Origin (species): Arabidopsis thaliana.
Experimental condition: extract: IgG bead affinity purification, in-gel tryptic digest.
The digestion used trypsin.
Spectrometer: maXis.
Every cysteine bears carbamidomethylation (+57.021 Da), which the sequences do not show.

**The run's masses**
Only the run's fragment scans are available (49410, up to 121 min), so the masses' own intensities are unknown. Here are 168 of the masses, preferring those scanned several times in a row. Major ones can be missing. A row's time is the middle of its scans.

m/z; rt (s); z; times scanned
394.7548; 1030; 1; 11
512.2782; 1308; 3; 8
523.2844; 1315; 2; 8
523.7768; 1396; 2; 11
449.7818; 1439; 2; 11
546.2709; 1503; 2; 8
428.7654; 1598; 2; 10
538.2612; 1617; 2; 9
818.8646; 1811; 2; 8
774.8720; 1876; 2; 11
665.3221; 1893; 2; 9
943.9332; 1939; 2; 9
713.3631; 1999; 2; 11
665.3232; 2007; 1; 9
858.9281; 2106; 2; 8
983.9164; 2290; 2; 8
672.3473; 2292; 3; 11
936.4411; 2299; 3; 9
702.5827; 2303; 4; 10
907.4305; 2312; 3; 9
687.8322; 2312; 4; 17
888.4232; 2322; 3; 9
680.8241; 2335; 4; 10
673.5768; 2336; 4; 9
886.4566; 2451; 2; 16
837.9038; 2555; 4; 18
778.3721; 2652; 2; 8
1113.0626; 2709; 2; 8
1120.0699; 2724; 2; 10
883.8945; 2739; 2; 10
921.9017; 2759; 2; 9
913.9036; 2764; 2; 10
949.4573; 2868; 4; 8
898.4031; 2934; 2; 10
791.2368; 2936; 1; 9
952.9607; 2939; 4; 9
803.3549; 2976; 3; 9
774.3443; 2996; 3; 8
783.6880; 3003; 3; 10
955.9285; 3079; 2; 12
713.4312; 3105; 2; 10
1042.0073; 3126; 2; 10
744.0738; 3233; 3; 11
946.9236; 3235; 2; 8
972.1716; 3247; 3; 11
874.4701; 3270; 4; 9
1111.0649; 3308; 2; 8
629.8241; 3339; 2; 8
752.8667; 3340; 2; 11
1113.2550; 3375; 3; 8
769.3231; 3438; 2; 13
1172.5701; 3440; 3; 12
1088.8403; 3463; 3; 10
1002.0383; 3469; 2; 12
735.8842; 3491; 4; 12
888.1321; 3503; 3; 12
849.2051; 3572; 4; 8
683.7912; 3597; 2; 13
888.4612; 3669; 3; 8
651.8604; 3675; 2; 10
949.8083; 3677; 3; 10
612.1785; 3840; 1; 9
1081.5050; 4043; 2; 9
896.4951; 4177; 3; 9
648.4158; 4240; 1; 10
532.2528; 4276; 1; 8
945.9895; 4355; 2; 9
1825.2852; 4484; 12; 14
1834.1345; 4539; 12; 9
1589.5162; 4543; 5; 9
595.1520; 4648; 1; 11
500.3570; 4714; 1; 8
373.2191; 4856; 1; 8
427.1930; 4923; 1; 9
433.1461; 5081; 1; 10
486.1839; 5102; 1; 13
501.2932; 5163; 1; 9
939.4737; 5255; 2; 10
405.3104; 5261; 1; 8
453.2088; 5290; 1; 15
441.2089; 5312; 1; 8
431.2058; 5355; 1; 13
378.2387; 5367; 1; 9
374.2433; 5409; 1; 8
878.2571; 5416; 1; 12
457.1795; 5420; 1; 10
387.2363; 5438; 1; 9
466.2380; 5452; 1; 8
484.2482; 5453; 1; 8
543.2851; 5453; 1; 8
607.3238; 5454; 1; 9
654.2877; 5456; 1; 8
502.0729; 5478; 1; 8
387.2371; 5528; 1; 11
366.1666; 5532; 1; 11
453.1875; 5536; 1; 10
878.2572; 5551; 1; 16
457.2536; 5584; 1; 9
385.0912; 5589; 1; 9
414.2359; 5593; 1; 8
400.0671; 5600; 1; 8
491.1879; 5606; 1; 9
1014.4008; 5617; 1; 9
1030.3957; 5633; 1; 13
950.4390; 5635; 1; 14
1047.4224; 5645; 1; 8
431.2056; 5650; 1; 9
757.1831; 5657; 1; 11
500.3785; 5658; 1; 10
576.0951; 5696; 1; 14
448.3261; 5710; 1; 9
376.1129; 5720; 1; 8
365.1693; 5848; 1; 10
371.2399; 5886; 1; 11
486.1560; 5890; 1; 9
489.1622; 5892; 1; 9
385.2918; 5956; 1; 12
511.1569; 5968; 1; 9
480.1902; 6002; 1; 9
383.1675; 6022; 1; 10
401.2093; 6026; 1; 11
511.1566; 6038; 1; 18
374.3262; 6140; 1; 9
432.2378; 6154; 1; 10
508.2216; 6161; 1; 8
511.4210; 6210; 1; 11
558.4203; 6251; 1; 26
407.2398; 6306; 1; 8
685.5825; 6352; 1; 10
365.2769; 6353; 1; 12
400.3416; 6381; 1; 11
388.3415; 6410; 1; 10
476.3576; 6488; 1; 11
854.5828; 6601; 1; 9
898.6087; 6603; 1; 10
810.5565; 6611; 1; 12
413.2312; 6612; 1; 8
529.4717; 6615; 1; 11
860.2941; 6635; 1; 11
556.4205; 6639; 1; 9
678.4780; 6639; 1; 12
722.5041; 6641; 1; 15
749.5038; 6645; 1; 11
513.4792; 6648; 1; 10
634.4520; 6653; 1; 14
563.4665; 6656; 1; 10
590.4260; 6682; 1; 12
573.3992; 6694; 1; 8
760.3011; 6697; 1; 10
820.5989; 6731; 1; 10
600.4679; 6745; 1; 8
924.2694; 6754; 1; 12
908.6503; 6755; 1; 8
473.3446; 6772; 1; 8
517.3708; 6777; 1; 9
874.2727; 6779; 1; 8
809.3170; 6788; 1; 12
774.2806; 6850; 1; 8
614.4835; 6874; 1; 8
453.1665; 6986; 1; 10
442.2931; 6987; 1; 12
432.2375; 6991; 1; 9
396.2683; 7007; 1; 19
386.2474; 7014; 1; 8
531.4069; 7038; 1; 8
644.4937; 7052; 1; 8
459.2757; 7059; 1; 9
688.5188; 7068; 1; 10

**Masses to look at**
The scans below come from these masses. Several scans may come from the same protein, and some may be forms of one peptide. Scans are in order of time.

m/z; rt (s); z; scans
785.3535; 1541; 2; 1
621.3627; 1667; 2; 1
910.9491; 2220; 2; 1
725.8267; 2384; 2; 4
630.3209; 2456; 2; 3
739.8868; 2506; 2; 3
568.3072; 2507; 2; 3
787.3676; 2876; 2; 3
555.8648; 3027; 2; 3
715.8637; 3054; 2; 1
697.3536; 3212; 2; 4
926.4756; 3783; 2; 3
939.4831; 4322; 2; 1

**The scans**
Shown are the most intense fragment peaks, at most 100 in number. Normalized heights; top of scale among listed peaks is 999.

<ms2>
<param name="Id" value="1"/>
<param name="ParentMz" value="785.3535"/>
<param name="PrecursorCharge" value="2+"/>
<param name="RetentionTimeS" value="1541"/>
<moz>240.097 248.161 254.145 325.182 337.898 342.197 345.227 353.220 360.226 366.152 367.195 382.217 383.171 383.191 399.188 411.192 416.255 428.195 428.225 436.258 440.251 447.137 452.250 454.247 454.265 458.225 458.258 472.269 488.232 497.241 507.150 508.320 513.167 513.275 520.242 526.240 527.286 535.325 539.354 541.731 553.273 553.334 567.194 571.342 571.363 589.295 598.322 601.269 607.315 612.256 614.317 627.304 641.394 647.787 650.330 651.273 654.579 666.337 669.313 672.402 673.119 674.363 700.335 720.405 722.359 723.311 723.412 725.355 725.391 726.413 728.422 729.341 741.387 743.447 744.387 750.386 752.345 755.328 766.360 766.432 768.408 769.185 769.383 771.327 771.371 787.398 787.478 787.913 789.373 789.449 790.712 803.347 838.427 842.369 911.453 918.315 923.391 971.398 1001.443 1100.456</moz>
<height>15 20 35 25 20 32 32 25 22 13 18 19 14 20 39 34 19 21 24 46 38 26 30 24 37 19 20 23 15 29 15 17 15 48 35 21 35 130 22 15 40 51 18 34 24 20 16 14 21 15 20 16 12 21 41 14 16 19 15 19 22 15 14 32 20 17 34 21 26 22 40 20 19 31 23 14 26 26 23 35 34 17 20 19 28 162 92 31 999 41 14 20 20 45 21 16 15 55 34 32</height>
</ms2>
Fragment ions:
mz,ion
553.273,y(5)
755.328,y(7)
842.369,y(8)
971.398,y(9)
1100.456,y(10)
342.197,b(3)
651.273,y(6)-NH3
541.731,y(10)-H2O²⁺
452.250,b(4)-H2O
Putative IDs:
1. EVLQEESSDYSAGR, 90%
From: Protein trichome birefringence-like 16 (TBL16, F4K5L5)

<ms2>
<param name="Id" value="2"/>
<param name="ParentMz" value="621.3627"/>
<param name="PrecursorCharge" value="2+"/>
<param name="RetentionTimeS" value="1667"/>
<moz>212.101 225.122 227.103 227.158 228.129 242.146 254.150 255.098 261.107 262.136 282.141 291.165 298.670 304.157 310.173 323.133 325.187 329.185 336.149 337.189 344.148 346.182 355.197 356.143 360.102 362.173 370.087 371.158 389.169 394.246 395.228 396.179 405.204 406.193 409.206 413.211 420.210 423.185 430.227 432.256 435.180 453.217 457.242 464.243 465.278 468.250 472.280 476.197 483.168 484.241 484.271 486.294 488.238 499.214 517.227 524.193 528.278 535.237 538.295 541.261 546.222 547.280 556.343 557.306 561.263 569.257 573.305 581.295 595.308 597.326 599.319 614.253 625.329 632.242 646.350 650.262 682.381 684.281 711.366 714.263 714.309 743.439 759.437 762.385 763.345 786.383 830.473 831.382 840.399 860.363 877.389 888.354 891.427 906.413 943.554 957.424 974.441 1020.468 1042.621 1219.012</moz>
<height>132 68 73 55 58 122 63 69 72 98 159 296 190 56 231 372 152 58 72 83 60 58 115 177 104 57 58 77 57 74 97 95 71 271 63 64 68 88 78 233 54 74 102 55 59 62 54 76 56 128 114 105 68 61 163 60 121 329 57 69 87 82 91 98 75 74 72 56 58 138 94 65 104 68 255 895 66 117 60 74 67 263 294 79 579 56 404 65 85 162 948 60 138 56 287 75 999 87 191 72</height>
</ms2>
Fragment ions:
mz,ion
304.157,y(2)
432.256,y(3)
547.280,y(4)
646.350,y(5)
759.437,y(6)
830.473,y(7)
943.554,y(8)
472.280,y(8)²⁺
1042.621,y(9)
282.141,b(3)-NH3
394.246,b(4)-H2O
395.228,b(4)-NH3
465.278,b(5)-H2O
Putative IDs:
1. QAVIALVDKER, 99%
From: Cullin-1 (CUL1, Q94AH6)
Likely also present: KPEEINKEEYAAFYK (3+), giving y(2) 310.173, b(3) 355.197, y(3) 457.242, b(4) 484.241, y(4) 528.278, b(5) 597.326, y(5) 599.319, b(6) 711.366, y(6) 762.385, y(7) 891.427, y(8) 1020.468

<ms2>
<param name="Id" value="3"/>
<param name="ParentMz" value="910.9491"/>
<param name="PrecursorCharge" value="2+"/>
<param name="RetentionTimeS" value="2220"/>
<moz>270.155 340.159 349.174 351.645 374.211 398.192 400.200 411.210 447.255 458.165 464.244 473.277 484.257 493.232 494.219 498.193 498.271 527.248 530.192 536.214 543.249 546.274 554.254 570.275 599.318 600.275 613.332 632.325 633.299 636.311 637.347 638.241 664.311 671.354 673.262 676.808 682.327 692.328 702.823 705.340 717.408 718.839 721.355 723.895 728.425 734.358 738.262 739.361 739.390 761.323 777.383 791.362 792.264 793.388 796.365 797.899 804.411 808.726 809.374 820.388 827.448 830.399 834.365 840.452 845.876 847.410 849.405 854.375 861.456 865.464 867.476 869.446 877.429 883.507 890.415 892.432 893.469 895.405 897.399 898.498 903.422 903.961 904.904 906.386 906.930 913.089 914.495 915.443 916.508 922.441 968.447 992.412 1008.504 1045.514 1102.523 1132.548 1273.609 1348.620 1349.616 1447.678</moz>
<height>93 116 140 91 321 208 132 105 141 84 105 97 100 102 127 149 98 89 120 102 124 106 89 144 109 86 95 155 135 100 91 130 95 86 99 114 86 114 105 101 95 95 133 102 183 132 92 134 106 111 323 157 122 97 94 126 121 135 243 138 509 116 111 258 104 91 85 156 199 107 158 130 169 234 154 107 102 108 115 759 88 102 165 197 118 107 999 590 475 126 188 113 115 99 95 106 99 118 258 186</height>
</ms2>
Fragment ions:
mz,ion
632.325,y(5)
1045.514,y(9)
1132.548,y(10)
1348.620,y(12)
1447.678,y(13)
374.211,b(3)
473.277,b(4)
890.415,b(8)
Putative IDs:
1. LIM[+15.9949]VSESNAEVNEELK, 90%
From: WPP domain-interacting tail-anchored protein 1 (WIT1, Q8L7E5)

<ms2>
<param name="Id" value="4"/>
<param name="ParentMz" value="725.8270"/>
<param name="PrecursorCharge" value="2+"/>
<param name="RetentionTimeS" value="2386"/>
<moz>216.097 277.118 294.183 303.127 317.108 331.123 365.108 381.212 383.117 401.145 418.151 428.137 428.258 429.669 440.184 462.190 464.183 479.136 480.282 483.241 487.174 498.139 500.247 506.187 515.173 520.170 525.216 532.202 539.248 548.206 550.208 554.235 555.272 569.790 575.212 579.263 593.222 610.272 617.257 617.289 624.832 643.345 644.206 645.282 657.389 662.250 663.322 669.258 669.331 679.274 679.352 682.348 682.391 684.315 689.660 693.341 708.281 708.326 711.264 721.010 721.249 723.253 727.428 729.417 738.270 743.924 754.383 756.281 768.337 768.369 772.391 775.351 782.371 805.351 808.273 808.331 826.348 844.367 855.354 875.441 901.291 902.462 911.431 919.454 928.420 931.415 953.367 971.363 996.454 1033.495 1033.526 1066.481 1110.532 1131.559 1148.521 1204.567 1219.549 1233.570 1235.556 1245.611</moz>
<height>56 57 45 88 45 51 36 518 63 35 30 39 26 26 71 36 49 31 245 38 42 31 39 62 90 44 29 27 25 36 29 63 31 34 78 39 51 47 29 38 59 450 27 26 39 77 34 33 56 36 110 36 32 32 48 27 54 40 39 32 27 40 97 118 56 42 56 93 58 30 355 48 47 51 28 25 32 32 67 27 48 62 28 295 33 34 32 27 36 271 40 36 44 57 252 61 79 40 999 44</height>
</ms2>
Fragment ions: no ion series assigned
Putative IDs: none found

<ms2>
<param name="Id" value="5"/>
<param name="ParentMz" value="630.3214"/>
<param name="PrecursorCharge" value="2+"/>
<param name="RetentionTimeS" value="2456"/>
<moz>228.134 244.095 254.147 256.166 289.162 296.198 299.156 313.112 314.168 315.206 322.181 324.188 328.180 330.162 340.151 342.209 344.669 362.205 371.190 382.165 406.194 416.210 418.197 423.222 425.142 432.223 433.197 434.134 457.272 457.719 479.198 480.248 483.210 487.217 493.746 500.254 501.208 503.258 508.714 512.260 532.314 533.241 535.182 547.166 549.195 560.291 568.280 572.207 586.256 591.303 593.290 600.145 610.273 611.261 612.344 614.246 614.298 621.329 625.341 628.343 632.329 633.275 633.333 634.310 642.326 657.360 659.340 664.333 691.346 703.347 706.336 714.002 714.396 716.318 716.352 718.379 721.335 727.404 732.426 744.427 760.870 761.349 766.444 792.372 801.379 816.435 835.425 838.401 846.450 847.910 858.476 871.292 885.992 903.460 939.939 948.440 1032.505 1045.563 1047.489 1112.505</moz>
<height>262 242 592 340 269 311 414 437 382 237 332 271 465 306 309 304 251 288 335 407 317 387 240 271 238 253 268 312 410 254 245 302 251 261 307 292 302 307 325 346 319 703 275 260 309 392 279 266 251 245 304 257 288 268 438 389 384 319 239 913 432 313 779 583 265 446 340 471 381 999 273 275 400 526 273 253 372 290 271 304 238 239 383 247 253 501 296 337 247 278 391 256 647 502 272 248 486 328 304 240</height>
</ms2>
Fragment ions:
mz,ion
533.241,y(4)
703.347,y(6)
816.435,y(7)
903.460,y(8)
1032.505,y(9)
228.134,b(2)
628.343,b(6)
727.404,b(7)
614.298,y(5)-H2O
340.151,b(3)-NH3
621.329,prec-H2O²⁺
Putative IDs:
1. LNESLAVWGDR, 99%
From: Nuclear pore complex protein NUP96 (NUP96, Q8LLD0)

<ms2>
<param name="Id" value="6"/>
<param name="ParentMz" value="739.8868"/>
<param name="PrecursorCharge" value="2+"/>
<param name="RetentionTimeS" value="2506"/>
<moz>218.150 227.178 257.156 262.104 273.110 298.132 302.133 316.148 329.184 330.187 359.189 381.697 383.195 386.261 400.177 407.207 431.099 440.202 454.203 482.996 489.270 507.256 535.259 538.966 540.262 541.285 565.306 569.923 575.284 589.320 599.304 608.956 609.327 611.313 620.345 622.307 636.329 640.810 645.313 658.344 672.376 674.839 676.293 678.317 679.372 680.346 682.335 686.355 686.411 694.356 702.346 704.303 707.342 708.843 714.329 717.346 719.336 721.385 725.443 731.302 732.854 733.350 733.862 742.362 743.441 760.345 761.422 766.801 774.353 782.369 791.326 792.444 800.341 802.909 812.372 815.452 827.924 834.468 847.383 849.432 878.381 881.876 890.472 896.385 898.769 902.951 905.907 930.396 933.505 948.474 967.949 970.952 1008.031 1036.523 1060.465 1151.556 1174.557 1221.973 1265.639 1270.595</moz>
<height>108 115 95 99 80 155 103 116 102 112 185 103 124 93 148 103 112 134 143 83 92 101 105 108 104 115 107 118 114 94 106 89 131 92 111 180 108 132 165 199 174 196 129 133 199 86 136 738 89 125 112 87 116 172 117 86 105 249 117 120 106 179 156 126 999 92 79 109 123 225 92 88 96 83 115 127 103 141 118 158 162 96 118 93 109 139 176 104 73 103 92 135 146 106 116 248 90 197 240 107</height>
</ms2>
Fragment ions:
mz,ion
620.345,y(6)
721.385,y(7)
834.468,y(8)
1036.523,y(10)
1151.556,y(11)
645.313,b(6)
Putative IDs:
1. TLIDSDLTSSSALR, 90%
From: Protein KINESIN LIGHT CHAIN-RELATED 3 (KLCR3, F4HSX9)

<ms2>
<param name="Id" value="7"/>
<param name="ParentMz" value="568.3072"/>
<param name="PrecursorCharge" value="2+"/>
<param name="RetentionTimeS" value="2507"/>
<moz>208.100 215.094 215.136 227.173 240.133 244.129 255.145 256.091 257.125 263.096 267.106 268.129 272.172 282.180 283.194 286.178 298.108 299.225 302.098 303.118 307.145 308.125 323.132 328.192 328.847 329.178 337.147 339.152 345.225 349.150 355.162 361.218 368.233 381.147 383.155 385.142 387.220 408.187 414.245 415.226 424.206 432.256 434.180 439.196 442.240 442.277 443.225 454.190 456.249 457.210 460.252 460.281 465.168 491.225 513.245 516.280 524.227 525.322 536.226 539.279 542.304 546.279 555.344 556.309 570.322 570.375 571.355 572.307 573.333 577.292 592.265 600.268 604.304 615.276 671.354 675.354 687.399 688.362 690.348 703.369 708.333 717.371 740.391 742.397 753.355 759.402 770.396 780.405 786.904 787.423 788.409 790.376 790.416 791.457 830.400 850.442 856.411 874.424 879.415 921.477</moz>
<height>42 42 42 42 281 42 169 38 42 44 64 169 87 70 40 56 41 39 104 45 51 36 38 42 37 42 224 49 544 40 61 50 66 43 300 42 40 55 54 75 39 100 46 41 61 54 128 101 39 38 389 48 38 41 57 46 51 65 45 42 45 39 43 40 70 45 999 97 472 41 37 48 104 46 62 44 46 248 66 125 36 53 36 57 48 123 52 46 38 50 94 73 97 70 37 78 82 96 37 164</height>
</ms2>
Fragment ions:
mz,ion
345.225,y(3)
432.256,y(4)
604.304,y(6)
703.369,y(7)
850.442,y(8)
921.477,y(9)
215.136,b(2)
286.178,b(3)
414.245,y(4)-H2O
Putative IDs:
1. TLAFVGDSLGR, 99%
From: Protein trichome birefringence-like 16 (TBL16, F4K5L5)

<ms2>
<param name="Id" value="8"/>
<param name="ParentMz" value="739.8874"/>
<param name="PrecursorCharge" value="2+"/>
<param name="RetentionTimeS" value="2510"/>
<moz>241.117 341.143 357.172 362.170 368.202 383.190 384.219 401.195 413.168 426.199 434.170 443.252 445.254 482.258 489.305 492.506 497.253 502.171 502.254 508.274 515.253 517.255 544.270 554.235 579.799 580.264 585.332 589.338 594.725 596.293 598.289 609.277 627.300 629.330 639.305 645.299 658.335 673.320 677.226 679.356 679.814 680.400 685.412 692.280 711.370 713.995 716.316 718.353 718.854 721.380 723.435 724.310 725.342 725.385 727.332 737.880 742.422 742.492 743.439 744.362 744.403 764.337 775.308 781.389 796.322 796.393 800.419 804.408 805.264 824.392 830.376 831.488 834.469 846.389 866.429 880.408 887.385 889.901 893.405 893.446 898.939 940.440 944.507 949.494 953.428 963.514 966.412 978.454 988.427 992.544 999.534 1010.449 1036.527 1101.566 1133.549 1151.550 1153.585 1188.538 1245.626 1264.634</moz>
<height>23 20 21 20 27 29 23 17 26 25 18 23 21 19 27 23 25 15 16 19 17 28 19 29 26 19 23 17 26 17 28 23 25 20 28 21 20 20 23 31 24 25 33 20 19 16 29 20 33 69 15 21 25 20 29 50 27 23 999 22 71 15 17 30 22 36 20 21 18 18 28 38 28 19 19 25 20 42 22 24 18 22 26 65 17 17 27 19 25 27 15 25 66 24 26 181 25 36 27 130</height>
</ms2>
The same precursor as scan 6 and at about the same time. Shared peaks include that scan's b(6), y(7), y(8), y(10) and y(11).
Fragment ions:
mz,ion
721.380,y(7)
834.469,y(8)
949.494,y(9)
1036.527,y(10)
1151.550,y(11)
1264.634,y(12)
443.252,b(4)
645.299,b(6)
1133.549,y(11)-H2O
627.300,b(6)-H2O
Putative IDs:
1. TLIDSDLTSSSALR, 90%
From: Protein KINESIN LIGHT CHAIN-RELATED 3 (KLCR3, F4HSX9)

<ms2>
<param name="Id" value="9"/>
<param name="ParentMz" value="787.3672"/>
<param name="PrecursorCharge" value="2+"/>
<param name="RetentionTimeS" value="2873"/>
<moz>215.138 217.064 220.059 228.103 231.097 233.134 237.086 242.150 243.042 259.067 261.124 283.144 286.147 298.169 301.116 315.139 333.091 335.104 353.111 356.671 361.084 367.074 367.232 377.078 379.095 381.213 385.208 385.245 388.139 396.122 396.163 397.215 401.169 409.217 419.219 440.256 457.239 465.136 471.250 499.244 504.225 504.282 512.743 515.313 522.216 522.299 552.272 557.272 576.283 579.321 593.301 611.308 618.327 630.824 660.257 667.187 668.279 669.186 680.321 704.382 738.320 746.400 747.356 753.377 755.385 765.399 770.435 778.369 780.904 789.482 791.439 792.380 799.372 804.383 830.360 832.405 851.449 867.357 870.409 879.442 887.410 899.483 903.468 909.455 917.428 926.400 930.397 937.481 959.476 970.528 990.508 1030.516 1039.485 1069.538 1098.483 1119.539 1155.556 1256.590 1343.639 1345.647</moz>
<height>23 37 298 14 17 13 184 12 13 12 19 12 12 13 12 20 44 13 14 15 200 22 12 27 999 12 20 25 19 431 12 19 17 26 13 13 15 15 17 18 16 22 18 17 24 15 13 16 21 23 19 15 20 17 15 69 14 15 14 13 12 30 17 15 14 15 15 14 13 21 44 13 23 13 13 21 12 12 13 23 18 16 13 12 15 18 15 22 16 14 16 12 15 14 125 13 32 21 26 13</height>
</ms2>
Fragment ions:
mz,ion
409.217,y(3)
522.299,y(4)
579.321,y(5)
765.399,y(6)
879.442,y(7)
1155.556,y(9)
1256.590,y(10)
1343.639,y(11)
231.097,b(2)
401.169,b(4)-H2O
778.369,prec-H2O²⁺
Putative IDs:
1. TESTFENWGLYAR, 90%
From: Protein prenylyltransferase superfamily protein (MJG14.18, F4K5W3)

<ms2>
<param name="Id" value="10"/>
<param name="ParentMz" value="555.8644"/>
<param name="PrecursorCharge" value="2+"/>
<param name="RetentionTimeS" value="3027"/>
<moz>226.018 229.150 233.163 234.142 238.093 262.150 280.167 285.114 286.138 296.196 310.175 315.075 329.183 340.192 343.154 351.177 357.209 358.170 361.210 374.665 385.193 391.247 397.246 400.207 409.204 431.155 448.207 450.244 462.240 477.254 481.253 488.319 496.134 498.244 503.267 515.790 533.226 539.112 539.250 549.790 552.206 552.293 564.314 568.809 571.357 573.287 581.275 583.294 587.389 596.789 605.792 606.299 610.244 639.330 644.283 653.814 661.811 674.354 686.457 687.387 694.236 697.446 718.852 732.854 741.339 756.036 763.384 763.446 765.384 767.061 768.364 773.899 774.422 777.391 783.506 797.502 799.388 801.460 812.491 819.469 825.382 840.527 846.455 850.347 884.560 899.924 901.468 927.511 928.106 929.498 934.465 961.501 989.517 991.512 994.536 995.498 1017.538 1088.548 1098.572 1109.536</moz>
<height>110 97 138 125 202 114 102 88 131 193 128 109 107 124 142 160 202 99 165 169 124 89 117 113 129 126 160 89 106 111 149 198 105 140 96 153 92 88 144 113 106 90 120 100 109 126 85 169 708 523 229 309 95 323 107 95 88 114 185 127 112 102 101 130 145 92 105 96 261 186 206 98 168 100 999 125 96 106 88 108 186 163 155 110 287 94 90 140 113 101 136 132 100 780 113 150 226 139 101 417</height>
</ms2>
Fragment ions:
mz,ion
262.150,y(2)
488.319,y(4)
587.389,y(5)
686.457,y(6)
783.506,y(7)
884.560,y(8)
Putative IDs:
1. LLTPVVLISR, 99%
From: Protein VACUOLELESS1 (VCL1, Q93VQ0)

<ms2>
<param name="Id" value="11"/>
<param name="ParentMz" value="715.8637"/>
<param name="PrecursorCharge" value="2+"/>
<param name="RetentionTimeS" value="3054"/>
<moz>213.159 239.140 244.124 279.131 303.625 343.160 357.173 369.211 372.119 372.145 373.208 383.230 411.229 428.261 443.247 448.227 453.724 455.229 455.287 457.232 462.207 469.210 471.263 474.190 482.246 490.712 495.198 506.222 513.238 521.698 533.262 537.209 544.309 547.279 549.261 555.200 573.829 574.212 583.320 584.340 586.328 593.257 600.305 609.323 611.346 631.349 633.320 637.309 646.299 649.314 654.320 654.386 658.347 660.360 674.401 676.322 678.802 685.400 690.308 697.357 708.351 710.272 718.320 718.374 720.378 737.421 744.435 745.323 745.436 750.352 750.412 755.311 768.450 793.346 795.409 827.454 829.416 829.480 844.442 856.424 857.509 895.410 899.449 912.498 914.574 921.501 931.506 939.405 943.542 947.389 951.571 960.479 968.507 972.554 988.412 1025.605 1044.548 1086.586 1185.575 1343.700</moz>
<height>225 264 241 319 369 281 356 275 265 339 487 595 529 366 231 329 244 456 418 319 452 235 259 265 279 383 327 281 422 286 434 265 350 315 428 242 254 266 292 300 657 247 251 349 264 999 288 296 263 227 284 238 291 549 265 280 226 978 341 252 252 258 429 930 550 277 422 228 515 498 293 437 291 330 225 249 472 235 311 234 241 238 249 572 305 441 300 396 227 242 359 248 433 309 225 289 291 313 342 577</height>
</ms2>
Fragment ions:
mz,ion
631.349,y(6)
744.435,y(7)
857.509,y(8)
972.554,y(9)
1086.586,y(10)
574.212,b(6)
Putative IDs:
1. GESANDILSALANR, 90%
From: Phosphatidylinositol-3-phosphatase SAC1 (SAC1, Q7XZU3)

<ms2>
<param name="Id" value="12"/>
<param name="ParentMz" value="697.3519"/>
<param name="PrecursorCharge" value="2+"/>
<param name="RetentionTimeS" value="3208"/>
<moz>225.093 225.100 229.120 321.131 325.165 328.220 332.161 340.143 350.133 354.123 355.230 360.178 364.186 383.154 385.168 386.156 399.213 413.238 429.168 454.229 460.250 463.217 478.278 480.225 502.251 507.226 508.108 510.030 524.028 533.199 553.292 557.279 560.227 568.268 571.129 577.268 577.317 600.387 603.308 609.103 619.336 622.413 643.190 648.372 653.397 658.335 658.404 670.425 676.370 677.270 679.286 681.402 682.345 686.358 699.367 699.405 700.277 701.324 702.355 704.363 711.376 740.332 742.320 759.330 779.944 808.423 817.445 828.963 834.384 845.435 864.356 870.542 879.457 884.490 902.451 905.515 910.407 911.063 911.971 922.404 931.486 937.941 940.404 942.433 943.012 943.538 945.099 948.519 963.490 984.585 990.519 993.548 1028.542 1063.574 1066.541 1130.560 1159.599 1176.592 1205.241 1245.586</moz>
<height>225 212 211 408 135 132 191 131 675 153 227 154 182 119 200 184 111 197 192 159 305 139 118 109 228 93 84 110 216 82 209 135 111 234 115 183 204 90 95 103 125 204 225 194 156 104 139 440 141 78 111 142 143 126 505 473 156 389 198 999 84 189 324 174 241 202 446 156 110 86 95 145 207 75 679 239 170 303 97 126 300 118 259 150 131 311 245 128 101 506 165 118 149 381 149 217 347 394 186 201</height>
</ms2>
Fragment ions:
mz,ion
704.363,y(6)
817.445,y(7)
931.486,y(8)
1159.599,y(10)
350.133,b(3)
463.217,b(4)
686.358,y(6)-H2O
560.227,b(5)-NH3
Putative IDs:
1. SFDINLPSEMIK, 90%
From: Cullin-1 (CUL1, Q94AH6)

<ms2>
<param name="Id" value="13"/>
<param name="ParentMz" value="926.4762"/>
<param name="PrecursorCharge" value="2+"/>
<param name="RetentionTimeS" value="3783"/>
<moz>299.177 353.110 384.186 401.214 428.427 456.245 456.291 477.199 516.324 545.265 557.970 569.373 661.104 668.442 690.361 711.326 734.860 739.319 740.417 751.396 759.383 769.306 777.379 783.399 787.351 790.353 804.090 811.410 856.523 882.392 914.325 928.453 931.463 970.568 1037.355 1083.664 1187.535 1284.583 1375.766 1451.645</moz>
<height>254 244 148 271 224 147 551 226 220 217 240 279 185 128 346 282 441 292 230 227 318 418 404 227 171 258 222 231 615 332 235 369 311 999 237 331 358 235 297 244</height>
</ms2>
Fragment ions:
mz,ion
456.291,y(4)
569.373,y(5)
668.442,y(6)
856.523,y(8)
970.568,y(9)
1083.664,y(10)
1375.766,y(12)
477.199,b(4)
769.306,b(6)
882.392,b(7)
Putative IDs:
1. EAFEEYINSTVLPALR, 90%
From: Cullin-1 (CUL1, Q94AH6)

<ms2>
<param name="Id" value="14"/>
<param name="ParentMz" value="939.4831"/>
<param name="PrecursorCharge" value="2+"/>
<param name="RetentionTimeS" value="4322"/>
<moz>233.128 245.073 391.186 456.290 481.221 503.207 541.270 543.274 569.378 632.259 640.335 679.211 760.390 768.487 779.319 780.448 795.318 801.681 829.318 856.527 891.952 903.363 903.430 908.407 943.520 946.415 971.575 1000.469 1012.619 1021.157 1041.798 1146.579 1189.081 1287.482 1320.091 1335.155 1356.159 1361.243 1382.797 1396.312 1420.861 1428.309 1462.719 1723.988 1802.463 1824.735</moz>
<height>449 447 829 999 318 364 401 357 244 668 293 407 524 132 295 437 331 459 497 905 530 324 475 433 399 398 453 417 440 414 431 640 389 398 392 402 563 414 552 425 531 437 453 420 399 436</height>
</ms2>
Fragment ions:
mz,ion
456.290,y(4)
569.378,y(5)
856.527,y(8)
503.207,b(4)
632.259,b(5)
795.318,b(6)
908.407,b(7)
Putative IDs:
1. [+26.0157]-EAFEEYINSTVLPALR, 40%
From: Cullin-1 (CUL1, Q94AH6), if the peptide is right

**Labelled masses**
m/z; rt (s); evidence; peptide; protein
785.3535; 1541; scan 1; EVLQEESSDYSAGR; TBL16
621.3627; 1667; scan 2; QAVIALVDKER; CUL1
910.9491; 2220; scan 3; LIM[+15.9949]VSESNAEVNEELK; WIT1
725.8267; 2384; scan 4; unknown; -
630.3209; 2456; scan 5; LNESLAVWGDR; NUP96
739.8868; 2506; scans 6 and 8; TLIDSDLTSSSALR; KLCR3
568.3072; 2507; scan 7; TLAFVGDSLGR; TBL16
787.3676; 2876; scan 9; TESTFENWGLYAR; MJG14.18
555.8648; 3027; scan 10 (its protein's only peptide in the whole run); LLTPVVLISR; VCL1 (rests on one peptide)
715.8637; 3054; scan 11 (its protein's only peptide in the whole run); GESANDILSALANR; SAC1 (rests on one peptide)
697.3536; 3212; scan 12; SFDINLPSEMIK; CUL1
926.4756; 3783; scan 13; EAFEEYINSTVLPALR; CUL1
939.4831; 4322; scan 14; [+26.0157]-EAFEEYINSTVLPALR (only a guess); CUL1, if the peptide is right

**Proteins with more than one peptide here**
- Scans 1 and 7: 2 peptides of Protein trichome birefringence-like 16 (TBL16, F4K5L5). These scans cover residues 281-291 and 480-493 of its 551 residues.
- Scans 2, 12 and 13: 3 peptides of Cullin-1 (CUL1, Q94AH6). These scans cover residues 68-83, 150-160 and 519-530 of its 738 residues. Scan 14 may belong here too.